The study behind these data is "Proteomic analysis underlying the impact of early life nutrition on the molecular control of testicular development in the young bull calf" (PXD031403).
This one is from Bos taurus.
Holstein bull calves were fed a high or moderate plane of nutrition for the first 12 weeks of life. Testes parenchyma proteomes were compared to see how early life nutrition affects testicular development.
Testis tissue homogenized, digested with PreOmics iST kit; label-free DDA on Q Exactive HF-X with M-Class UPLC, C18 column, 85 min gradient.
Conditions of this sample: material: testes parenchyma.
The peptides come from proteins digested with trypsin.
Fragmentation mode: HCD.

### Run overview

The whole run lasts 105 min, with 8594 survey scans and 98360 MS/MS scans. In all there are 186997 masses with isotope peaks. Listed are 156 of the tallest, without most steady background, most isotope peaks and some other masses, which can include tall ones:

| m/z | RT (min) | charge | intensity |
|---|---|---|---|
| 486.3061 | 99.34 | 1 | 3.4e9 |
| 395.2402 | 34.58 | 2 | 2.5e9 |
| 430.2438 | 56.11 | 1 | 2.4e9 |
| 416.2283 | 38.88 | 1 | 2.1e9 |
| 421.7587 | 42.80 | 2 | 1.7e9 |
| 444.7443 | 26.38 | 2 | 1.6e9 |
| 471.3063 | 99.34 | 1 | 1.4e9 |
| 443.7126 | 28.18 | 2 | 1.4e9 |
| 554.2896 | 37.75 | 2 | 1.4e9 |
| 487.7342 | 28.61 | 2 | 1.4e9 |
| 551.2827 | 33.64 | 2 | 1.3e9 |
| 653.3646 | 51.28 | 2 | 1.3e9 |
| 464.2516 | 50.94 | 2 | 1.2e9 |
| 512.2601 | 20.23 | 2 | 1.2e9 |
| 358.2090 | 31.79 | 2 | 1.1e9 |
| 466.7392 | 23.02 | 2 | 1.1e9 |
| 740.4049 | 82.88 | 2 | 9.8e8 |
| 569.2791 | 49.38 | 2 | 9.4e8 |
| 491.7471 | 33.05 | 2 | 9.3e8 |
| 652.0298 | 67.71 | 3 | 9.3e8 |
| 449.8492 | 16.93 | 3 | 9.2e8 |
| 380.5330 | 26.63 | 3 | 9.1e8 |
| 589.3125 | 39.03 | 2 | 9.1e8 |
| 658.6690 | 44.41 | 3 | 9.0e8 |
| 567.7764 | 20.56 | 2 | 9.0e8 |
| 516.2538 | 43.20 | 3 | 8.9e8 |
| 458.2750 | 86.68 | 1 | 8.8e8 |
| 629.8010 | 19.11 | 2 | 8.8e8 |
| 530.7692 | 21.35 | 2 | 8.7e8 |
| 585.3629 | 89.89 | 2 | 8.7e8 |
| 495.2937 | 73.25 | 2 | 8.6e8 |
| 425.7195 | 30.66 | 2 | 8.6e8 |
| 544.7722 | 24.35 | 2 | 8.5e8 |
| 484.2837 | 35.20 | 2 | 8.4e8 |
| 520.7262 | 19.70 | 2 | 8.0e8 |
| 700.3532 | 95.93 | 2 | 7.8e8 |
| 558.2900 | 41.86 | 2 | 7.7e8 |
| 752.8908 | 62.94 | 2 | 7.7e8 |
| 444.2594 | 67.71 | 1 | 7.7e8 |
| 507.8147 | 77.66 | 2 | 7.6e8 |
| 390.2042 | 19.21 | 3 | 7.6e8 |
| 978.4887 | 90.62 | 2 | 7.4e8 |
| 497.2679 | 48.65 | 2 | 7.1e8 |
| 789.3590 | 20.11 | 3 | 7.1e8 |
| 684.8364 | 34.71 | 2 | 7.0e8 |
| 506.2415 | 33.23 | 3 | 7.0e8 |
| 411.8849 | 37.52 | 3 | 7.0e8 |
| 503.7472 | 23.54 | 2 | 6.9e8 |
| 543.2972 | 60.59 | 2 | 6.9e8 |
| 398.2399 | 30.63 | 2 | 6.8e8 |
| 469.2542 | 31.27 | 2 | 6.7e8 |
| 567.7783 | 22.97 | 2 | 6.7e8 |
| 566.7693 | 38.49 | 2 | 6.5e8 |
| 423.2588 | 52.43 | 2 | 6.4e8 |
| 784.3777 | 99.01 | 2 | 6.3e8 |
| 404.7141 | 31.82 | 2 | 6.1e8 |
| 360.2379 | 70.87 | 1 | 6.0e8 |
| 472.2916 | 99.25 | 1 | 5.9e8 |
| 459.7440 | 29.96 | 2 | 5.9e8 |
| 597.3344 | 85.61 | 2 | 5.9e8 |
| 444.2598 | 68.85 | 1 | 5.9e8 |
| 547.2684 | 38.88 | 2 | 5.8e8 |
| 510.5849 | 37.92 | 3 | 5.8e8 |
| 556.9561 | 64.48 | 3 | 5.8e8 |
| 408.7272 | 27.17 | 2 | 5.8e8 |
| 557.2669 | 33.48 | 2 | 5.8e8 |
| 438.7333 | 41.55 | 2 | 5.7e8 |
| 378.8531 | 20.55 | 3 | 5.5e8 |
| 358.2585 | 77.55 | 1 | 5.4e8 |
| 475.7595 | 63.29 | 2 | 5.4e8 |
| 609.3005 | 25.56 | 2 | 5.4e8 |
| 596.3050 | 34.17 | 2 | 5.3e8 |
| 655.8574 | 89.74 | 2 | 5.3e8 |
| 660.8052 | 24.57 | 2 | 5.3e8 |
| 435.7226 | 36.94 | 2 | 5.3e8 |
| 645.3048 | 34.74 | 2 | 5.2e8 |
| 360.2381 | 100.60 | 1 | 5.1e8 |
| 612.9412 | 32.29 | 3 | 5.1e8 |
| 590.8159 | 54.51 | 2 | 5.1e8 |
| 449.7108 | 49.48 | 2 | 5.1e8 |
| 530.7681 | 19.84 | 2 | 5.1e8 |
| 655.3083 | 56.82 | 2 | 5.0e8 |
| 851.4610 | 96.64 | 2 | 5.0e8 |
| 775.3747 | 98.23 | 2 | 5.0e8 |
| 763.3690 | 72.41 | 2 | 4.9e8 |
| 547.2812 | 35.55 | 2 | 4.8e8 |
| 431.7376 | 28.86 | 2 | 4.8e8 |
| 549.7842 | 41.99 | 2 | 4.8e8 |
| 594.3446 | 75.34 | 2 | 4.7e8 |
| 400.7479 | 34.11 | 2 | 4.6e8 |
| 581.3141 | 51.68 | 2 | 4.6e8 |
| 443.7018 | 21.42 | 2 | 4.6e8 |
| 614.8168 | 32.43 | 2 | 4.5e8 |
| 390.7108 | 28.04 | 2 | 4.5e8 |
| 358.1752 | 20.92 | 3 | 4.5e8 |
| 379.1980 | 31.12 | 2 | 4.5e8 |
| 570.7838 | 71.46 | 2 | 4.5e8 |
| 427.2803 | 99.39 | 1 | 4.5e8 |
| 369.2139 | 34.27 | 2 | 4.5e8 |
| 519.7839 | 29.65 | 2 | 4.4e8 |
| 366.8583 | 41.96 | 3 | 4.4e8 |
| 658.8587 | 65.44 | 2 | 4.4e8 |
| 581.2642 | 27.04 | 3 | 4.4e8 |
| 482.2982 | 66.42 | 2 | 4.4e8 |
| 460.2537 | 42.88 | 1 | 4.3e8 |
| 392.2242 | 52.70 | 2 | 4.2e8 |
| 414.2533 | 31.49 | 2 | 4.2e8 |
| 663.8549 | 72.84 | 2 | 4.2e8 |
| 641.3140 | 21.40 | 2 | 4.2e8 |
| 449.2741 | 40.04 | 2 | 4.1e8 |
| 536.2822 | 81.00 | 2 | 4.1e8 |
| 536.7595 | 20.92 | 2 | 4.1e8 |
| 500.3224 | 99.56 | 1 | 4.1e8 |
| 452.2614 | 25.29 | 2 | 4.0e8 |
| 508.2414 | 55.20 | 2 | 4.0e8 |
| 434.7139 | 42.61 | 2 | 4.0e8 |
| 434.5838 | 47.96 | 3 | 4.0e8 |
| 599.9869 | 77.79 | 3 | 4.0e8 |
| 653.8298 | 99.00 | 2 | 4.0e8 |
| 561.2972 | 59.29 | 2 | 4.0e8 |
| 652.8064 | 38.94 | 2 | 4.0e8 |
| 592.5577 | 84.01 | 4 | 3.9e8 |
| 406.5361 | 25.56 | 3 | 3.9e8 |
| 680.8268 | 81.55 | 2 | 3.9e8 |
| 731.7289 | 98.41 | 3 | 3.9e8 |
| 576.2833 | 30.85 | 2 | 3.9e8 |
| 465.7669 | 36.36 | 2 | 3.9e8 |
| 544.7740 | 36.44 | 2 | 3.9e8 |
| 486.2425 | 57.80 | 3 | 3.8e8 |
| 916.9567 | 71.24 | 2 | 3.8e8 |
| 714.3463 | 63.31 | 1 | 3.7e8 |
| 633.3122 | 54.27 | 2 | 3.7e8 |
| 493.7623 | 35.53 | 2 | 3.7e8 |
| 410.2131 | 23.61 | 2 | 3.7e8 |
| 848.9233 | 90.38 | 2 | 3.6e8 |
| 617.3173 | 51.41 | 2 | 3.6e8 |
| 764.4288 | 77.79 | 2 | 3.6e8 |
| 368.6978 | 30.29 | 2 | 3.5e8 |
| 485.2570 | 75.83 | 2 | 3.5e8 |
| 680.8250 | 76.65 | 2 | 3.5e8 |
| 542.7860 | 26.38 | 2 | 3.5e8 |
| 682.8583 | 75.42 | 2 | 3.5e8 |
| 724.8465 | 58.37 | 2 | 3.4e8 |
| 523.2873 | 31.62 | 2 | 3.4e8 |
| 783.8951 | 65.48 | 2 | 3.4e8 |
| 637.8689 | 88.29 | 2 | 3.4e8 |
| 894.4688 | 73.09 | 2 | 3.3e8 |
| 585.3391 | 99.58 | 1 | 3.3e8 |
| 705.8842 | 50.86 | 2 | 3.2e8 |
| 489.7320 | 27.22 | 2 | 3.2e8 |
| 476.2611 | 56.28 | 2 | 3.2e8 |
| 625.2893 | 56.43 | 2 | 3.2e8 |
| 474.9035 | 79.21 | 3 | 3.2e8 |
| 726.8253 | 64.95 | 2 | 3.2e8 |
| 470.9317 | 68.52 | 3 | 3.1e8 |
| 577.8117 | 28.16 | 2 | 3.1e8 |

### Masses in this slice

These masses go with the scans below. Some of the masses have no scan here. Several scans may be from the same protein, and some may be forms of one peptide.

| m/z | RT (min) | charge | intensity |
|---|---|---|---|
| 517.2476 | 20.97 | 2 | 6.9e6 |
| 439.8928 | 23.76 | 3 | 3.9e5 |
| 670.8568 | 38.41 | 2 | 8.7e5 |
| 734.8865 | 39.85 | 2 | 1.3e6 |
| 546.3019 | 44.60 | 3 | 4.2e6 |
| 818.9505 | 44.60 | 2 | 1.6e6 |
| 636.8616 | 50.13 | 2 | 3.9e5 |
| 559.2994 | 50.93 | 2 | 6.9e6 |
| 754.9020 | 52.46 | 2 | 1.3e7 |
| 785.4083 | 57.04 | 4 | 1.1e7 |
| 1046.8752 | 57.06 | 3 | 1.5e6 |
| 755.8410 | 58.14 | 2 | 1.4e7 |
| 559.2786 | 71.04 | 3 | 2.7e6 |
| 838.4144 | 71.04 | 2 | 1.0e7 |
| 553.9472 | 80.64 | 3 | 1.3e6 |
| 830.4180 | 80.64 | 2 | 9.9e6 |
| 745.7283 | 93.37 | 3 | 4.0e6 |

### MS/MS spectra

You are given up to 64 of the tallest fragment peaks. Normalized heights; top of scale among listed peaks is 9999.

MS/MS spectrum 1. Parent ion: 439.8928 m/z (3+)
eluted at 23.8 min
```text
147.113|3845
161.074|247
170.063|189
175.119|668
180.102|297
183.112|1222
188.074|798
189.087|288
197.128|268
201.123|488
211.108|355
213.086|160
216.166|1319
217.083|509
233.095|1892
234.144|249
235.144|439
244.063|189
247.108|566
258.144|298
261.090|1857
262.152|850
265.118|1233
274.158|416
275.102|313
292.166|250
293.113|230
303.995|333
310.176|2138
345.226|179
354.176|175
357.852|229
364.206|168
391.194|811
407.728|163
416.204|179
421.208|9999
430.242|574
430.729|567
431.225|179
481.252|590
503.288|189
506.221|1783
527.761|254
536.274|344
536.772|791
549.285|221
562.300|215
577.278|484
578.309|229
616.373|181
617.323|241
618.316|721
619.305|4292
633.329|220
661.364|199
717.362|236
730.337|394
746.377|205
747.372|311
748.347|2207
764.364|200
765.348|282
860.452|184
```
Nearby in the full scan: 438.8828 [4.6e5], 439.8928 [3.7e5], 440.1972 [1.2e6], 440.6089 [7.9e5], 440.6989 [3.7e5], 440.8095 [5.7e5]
Matches:
#1 EVQTN[Deamidated]ELRAEK (0.95)
Source protein: Protein 4.1 (EPB41L2, A0A3Q1LWK1)
Ions assigned: y1 147.113; y4 503.288; y5 616.373; y7 860.452; y7++ 430.729; y8++ 481.252; y2-H2O 258.144; y6-H2O++ 364.206; y9-H2O++ 536.274; y9-NH3++ 536.772; b2-H2O 211.108; b10-H2O++ 577.278; a2 201.123

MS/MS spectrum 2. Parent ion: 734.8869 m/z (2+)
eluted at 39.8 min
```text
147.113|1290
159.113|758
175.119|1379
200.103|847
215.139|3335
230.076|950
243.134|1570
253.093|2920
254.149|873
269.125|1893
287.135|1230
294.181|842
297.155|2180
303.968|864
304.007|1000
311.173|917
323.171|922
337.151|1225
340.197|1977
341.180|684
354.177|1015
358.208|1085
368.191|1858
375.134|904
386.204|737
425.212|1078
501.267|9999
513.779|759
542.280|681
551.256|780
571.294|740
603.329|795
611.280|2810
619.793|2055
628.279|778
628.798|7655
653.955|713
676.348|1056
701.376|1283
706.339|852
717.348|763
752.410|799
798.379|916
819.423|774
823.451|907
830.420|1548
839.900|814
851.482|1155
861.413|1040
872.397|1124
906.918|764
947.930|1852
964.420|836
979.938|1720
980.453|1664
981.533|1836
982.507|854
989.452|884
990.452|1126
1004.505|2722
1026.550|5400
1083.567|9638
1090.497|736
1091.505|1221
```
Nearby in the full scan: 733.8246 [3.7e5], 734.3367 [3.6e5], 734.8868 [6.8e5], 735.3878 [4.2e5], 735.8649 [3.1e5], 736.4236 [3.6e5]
Matches:
#1 AGASVGPVETVPQEK (0.99)
Source protein: Protein 4.1 (EPB41L2, A0A3Q1LWK1)
Ions assigned: y1 147.113; y4 501.267; y6 701.376; y7 830.420; y9 1026.550; y9++ 513.779; y10 1083.567; b3 200.103; b4 287.135; b5 386.204; b4-H2O 269.125; b5-H2O 368.191; b6-H2O 425.212; a5 358.208; int(VGP) 254.149; int(SVGP) 341.180

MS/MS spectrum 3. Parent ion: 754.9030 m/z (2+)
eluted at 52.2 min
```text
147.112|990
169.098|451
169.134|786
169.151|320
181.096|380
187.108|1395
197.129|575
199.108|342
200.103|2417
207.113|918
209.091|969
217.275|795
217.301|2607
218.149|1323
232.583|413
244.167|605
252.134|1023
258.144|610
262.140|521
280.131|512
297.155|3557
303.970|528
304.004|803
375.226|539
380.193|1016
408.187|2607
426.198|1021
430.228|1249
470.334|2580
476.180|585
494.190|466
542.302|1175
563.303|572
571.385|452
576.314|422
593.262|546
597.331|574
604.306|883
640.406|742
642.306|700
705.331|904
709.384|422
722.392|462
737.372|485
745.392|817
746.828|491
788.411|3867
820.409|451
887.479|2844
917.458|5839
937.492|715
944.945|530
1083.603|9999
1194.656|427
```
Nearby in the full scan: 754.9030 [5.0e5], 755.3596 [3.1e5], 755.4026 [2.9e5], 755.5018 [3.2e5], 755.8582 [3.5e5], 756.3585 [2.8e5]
Matches:
#1 EPAQPVVGEQVLDK (0.90)
Source protein: Protein 4.1 (EPB41L2, A0A3Q1LWK1)
Ions assigned: y1 147.112; y2 262.140; y3 375.226; y7 788.411; y8 887.479; y10 1083.603; y10++ 542.302; b4 426.198; y11-H2O++ 597.331; b2-H2O 209.091; b3-H2O 280.131; b4-H2O 408.187; b6-H2O 604.306; a2 199.108; int(PA) 169.098; int(PV-CO) 169.134; int(PV) 197.129; int(AQ) 200.103; int(PAQ) 297.155

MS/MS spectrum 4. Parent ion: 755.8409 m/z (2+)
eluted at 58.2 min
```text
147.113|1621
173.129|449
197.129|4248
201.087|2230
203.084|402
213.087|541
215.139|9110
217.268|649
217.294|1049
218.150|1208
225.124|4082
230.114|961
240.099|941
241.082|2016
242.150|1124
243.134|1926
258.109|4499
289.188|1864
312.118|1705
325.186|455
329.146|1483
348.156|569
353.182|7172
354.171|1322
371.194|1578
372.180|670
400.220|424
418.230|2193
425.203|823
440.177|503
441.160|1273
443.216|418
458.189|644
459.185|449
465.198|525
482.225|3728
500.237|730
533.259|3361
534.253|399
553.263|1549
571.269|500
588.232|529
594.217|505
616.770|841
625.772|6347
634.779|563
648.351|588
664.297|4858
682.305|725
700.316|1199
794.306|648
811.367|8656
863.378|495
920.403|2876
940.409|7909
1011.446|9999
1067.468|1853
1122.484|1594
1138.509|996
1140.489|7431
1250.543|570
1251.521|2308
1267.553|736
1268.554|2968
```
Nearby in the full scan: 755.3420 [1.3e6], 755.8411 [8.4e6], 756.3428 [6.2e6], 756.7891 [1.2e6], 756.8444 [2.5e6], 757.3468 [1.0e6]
Matches:
#1 EIQEAEFMDEAAK (0.99)
Source protein: Protein 4.1 (EPB41L2, A0A3Q1LWK1)
Ions assigned: y1 147.113; y2 218.150; y3 289.188; y4 418.230; y5 533.259; y6 664.297; y7 811.367; y8 940.409; y9 1011.446; y10 1140.489; y11 1268.554; y11++ 634.779; b2 243.134; b3 371.194; b4 500.237; b5 571.269; b6 700.316; y4-H2O 400.220; y10-H2O 1122.484; y11-H2O 1250.543; y11-NH3 1251.521; y11-H2O++ 625.772; b2-H2O 225.124; b3-H2O 353.182; b4-H2O 482.225; b5-H2O 553.263; b6-H2O 682.305; a2 215.139; int(EA) 201.087; int(QE-CO) 230.114; int(QE-H2O) 240.099; int(IQ) 242.150; int(QE) 258.109; int(QEA) 329.146; int(AEF) 348.156; int(QEAE) 458.189

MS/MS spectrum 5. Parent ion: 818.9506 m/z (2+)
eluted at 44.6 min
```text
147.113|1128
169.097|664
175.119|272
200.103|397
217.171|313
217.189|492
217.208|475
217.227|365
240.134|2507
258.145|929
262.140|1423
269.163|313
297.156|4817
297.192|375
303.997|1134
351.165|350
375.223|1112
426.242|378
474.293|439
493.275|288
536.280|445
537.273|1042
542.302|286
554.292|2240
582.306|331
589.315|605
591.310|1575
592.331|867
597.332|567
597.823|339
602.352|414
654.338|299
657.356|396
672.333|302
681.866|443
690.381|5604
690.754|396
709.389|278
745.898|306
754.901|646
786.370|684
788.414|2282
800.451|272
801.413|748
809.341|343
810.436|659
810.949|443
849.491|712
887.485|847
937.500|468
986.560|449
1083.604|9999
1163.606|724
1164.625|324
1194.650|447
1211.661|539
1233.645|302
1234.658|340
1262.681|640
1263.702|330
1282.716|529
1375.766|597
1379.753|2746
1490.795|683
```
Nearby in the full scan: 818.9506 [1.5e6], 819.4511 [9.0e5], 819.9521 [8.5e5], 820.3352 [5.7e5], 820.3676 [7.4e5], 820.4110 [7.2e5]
Compared with scan 3, this peptide measures about 128.10 Da heavier. Recurring here: that scan's y1, y2, y3, y7, y8, y10 and y10++. Moved by the same mass: that scan's b4 to 554.292 (b5 here).
Matches:
#1 KEPAQPVVGEQVLDK (0.99)
Source protein: Protein 4.1 (EPB41L2, A0A3Q1LWK1)
Ions assigned: y1 147.113; y2 262.140; y3 375.223; y4 474.293; y5 602.352; y7 788.414; y8 887.485; y9 986.560; y10 1083.604; y10++ 542.302; y11 1211.661; y12 1282.716; y13 1379.753; y13++ 690.381; y14++ 754.901; b2 258.145; b5 554.292; b8 849.491; b11 1163.606; b11++ 582.306; b12 1262.681; b13 1375.766; b14 1490.795; b14++ 745.898; y11-NH3 1194.650; y11-H2O++ 597.332; y11-NH3++ 597.823; y13-NH3++ 681.866; b2-H2O 240.134; b5-H2O 536.280; b5-NH3 537.273; parent-NH3++ 810.436; int(PA) 169.097; int(AQ) 200.103; int(PAQ) 297.156; int(PAQPV) 493.275

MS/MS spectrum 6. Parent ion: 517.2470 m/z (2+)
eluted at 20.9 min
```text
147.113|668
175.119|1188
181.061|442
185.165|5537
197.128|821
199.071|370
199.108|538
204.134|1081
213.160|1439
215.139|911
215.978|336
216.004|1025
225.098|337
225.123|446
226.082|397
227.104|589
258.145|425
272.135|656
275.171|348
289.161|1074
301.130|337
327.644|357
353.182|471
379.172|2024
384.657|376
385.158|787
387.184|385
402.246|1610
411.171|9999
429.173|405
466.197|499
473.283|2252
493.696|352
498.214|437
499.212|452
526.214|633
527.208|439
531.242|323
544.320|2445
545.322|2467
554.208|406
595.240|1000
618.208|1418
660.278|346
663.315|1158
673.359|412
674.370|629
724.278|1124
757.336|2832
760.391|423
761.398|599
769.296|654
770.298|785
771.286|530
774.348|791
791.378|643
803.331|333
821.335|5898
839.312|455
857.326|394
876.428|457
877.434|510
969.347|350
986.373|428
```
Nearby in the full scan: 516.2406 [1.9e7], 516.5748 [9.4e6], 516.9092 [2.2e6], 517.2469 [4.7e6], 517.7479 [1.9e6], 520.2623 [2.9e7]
Matches:
#1 VIPEEM[Oxidation]N[Deamidated]GK (0.99)
Source protein: Protein 4.1 (EPB41L2, A0A3Q1LWK1)
Ions assigned: y1 147.113; y2 204.134; y4 466.197; y5 595.240; y6 724.278; y7 821.335; y7++ 411.171; b2 213.160; y5-CH4SO 531.242; y7-CH4SO 757.336; y7-H2O 803.331; y7-CH4SO++ 379.172; a2 185.165; int(PE-CO) 199.108; int(PE) 227.104; int(PEEM[Oxidation]N[Deamidated]) 618.208

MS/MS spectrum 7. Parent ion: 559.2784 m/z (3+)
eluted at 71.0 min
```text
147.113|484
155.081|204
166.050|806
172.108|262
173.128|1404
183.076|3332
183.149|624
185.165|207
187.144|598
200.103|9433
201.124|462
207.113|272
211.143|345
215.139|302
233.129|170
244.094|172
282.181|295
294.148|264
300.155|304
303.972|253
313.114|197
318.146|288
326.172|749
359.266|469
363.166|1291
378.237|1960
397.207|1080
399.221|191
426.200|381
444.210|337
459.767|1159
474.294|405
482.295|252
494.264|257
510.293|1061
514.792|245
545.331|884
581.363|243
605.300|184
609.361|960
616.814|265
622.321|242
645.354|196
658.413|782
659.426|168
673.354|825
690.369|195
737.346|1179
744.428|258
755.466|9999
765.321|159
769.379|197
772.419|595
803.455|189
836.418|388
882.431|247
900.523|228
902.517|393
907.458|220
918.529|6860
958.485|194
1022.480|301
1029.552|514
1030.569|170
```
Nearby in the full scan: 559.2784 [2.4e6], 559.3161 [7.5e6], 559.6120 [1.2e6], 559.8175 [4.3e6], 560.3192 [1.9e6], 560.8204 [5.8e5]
Matches:
#1 SLDGAPIDAVDQSLM[Oxidation]K (0.90)
Source protein: Protein 4.1 (EPB41L2, A0A3Q1LWK1)
Ions assigned: y1 147.113; y2 294.148; y4 494.264; y5 622.321; y6 737.346; y7 836.418; y8 907.458; y9 1022.480; y11++ 616.814; b2 201.124; b5 444.210; b8 769.379; y5-NH3 605.300; y6-CH4SO 673.354; y7-CH4SO 772.419; y9-CH4SO 958.485; b5-H2O 426.200; a2 173.128
Probably co-isolated: AQYPIADLVK, charge 2, m/z 559.32; its peaks: b2 200.103; y3 359.266; b3 363.166; y4 474.294; y5 545.331; y6 658.413; y7 755.466; y8 918.529

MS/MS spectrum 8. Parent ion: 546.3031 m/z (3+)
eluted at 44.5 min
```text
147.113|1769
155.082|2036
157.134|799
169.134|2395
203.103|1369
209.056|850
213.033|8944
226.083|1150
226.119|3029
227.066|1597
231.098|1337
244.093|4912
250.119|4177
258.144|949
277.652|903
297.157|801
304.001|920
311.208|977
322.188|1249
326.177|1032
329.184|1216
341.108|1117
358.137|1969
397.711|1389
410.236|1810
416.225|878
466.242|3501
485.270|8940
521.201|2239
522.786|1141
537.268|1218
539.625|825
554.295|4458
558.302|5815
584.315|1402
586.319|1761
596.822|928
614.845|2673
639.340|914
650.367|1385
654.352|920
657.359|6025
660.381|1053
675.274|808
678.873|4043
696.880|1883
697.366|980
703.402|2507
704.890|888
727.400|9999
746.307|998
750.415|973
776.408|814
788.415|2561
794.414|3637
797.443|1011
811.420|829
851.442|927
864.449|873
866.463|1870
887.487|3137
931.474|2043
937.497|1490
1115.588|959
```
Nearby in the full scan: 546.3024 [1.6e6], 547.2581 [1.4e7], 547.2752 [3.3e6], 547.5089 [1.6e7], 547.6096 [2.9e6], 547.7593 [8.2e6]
The same neutral mass as scan 5, in a different charge state and at about the same time. Recurring here: scan 5's b2, b5, y1, y7 and y8.
Matches:
#1 KEPAQPVVGEQVLDK (0.90)
Source protein: Protein 4.1 (EPB41L2, A0A3Q1LWK1)
Ions assigned: y1 147.113; y7 788.415; y8 887.487; b2 258.144; b5 554.295; b5++ 277.652; b6++ 326.177; b7 750.415; y9-NH3++ 485.270; b5-NH3 537.268

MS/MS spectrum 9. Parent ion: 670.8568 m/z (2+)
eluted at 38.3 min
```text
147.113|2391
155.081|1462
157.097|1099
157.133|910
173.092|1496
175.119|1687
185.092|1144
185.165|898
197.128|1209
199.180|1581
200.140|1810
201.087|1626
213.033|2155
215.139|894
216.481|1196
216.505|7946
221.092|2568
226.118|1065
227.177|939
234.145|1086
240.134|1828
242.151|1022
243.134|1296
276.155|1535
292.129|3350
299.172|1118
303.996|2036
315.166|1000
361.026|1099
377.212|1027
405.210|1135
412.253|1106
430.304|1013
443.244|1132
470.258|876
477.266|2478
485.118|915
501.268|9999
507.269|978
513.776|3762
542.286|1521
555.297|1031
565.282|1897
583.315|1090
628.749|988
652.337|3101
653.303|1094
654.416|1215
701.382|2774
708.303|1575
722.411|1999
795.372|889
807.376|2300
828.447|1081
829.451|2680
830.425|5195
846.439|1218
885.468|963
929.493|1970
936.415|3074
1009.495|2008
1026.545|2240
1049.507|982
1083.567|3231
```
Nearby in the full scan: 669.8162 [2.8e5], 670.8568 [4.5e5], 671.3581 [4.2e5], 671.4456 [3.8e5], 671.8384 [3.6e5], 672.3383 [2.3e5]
Against scan 2, this peptide measures about 128.06 Da lighter. Shared peaks include that scan's y1, y4, y6, y7, y9, y9++ and y10.
Matches:
#1 ASVGPVETVPQEK (0.99)
Source protein: Protein 4.1 (EPB41L2, A0A3Q1LWK1)
Ions assigned: y1 147.113; y2 276.155; y4 501.268; y6 701.382; y7 830.425; y8 929.493; y9 1026.545; y9++ 513.776; y10 1083.567; y10++ 542.286; b4 315.166; b3-H2O 240.134

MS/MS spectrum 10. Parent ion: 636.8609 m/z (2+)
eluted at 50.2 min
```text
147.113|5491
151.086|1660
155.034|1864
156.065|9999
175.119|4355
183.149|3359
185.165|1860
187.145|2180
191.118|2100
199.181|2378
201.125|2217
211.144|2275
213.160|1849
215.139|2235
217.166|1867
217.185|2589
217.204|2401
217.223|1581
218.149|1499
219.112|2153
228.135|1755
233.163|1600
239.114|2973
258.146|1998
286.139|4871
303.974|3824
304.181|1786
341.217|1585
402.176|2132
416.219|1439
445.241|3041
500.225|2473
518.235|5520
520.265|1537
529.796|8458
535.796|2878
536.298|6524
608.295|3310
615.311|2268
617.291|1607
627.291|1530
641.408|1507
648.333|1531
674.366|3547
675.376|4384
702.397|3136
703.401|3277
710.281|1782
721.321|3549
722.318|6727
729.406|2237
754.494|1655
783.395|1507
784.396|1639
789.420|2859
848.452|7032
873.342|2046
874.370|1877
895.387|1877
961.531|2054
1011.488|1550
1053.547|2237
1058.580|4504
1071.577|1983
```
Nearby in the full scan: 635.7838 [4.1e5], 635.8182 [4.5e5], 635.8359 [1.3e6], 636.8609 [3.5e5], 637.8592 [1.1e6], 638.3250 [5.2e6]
Matches:
#1 ITPLSLQTQGSK (0.99)
Source protein: Protein 4.1 (EPB41L2, A0A3Q1LWK1)
Ions assigned: y1 147.113; y5 520.265; y6 648.333; y8 848.452; y9 961.531; y10 1058.580; y10++ 529.796; b2 215.139; y8-NH3++ 416.219; a2 187.145

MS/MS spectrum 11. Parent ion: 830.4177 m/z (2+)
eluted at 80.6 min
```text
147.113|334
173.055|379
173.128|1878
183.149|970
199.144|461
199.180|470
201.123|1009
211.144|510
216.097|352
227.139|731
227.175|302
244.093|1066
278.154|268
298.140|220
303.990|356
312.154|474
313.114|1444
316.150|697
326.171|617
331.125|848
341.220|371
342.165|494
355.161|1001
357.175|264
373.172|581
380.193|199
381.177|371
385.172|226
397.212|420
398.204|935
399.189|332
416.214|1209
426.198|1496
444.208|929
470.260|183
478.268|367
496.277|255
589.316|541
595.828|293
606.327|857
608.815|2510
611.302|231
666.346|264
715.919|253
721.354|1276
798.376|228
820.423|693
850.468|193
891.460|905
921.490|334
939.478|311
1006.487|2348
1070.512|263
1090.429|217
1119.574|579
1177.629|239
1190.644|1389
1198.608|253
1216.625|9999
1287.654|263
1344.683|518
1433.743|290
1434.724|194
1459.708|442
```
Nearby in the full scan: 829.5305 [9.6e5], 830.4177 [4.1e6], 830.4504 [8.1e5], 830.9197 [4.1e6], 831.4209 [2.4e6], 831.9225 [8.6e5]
Relative to scan 7, this peptide measures about 15.99 Da lighter. The peaks in common include that scan's b2, b5 and y1. Shifted by that mass: scan 7's y2 to 278.154, y4 to 478.268, y5 to 606.327, y6 to 721.354, y7 to 820.423.
Matches:
#1 SLDGAPIDAVDQSLMK (0.99)
Source protein: Protein 4.1 (EPB41L2, A0A3Q1LWK1)
Ions assigned: y1 147.113; y2 278.154; y4 478.268; y5 606.327; y6 721.354; y7 820.423; y8 891.460; y9 1006.487; y10 1119.574; y11 1216.625; y11++ 608.815; y12 1287.654; y13 1344.683; y14 1459.708; b2 201.123; b3 316.150; b4 373.172; b5 444.208; b10 939.478; y11-H2O 1198.608; b3-H2O 298.140; b4-H2O 355.161; b5-H2O 426.198; a2 173.128; a5 416.214; int(DG) 173.055; int(PI-CO) 183.149; int(PI) 211.144; int(QS) 216.097; int(DQ) 244.093; int(DQS-H2O) 313.114; int(PID) 326.171; int(DQS) 331.125; int(LDGA) 357.175; int(PIDAV) 496.277; int(PIDAVD) 611.302

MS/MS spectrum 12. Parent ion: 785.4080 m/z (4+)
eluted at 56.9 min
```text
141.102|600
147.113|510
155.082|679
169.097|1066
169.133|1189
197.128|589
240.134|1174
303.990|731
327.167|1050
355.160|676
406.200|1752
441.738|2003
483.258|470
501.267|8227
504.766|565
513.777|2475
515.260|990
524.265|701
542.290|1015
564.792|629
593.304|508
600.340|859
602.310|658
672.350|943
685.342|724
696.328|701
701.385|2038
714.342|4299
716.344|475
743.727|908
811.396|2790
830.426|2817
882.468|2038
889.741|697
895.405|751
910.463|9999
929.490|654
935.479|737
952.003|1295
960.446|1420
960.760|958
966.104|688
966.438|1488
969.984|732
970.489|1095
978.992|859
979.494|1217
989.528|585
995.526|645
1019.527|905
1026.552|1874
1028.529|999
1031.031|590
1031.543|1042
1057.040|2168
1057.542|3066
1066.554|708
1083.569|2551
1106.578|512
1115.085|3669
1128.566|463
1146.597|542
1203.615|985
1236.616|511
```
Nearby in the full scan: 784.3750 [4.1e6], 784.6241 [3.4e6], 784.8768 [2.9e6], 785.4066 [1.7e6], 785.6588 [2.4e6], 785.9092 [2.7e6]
Compared with scan 2, the neutral mass is about 1669.84 Da heavier. Recurring here: scan 2's y1, y4, y6, y7, y9, y9++ and y10.
Matches:
#1 VVDREDPVPAASPVTHAGASVGPVETVPQEK (0.99)
Source protein: Protein 4.1 (EPB41L2, A0A3Q1LWK1)
Ions assigned: y1 147.113; y4 501.267; y5 600.340; y6 701.385; y7 830.426; y8 929.490; y9 1026.552; y9++ 513.777; y10 1083.569; y10++ 542.290; y19++ 952.003; y20++ 995.526; y21++ 1031.031; y22++ 1066.554; y23++ 1115.085; y23+++ 743.727; b6 714.342; b7 811.396; b7++ 406.200; b8 910.463; b12 1236.616; b19++ 935.479; b20++ 978.992; b21++ 1028.529; b22++ 1057.040; y4-H2O 483.258; y9-H2O++ 504.766; y22-H2O++ 1057.542; y23-NH3++ 1106.578; b6-H2O 696.328; b20-H2O++ 969.984; b20-NH3++ 970.489; b21-H2O++ 1019.527; b24-NH3++ 1146.597; a8 882.468; int(PA-CO) 141.102; int(GP) 155.082; int(PA) 169.097; int(PV-CO) 169.133; int(PV) 197.128; int(PAA) 240.134; int(PAAS) 327.167; int(PQE) 355.160; b20++ iso1 979.494

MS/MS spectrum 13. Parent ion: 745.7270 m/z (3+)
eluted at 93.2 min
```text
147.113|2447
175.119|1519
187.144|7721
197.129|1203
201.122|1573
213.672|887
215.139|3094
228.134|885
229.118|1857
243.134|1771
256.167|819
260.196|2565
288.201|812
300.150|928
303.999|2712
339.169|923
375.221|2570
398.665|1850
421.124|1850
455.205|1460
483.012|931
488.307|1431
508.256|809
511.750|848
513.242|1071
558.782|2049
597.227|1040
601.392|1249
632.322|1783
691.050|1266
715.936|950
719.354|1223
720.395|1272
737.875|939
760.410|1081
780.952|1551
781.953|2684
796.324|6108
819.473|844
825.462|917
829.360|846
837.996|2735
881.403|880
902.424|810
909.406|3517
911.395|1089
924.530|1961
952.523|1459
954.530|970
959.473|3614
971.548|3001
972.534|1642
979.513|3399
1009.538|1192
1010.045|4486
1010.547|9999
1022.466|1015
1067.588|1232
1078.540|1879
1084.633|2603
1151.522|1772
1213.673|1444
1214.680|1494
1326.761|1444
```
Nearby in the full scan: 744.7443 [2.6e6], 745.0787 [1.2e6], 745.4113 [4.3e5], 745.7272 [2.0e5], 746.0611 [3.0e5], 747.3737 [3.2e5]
Matches:
#1 GGHETDAQILELNQQLLDLK (0.99)
Source protein: Microtubule-associated protein RP/EB family member 3 (MAPRE3, A0AAF6DLX7)
Ions assigned: y1 147.113; y2 260.196; y3 375.221; y4 488.307; y5 601.392; y8 971.548; y9 1084.633; y10 1213.673; y11 1326.761; b6 597.227; b8 796.324; b8++ 398.665; b9 909.406; b9++ 455.205; b10++ 511.750; b11 1151.522; y8-NH3 954.530; y10 iso1 1214.680

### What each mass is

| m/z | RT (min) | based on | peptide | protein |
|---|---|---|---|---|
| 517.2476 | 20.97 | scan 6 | VIPEEM[Oxidation]N[Deamidated]GK | EPB41L2 |
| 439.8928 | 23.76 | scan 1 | EVQTN[Deamidated]ELRAEK | EPB41L2 |
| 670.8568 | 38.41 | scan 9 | ASVGPVETVPQEK | EPB41L2 |
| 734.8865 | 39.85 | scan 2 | AGASVGPVETVPQEK | EPB41L2 |
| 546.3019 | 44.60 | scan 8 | KEPAQPVVGEQVLDK | EPB41L2 |
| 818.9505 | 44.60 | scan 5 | KEPAQPVVGEQVLDK | EPB41L2 |
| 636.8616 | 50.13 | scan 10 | ITPLSLQTQGSK | EPB41L2 |
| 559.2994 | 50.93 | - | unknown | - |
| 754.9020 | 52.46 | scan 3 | EPAQPVVGEQVLDK | EPB41L2 |
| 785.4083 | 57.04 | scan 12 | VVDREDPVPAASPVTHAGASVGPVETVPQEK | EPB41L2 |
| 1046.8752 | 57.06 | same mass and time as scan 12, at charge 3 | VVDREDPVPAASPVTHAGASVGPVETVPQEK | EPB41L2 |
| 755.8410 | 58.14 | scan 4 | EIQEAEFMDEAAK | EPB41L2 |
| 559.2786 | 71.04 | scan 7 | SLDGAPIDAVDQSLM[Oxidation]K | EPB41L2 |
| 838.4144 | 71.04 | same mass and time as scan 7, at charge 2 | SLDGAPIDAVDQSLM[Oxidation]K | EPB41L2 |
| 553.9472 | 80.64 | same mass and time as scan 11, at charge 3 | SLDGAPIDAVDQSLMK | EPB41L2 |
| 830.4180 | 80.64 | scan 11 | SLDGAPIDAVDQSLMK | EPB41L2 |
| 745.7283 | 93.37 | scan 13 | GGHETDAQILELNQQLLDLK | MAPRE3 |

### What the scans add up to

- Scans 1, 2, 3, 4, 5, 6, 7, 8, 9, 10, 11 and 12: 10 peptides of Protein 4.1 (EPB41L2, A0A3Q1LWK1). These scans cover residues 100-114, 167-179, 184-194, 538-553, 660-671, 744-752 and 829-859 of its 1046 residues.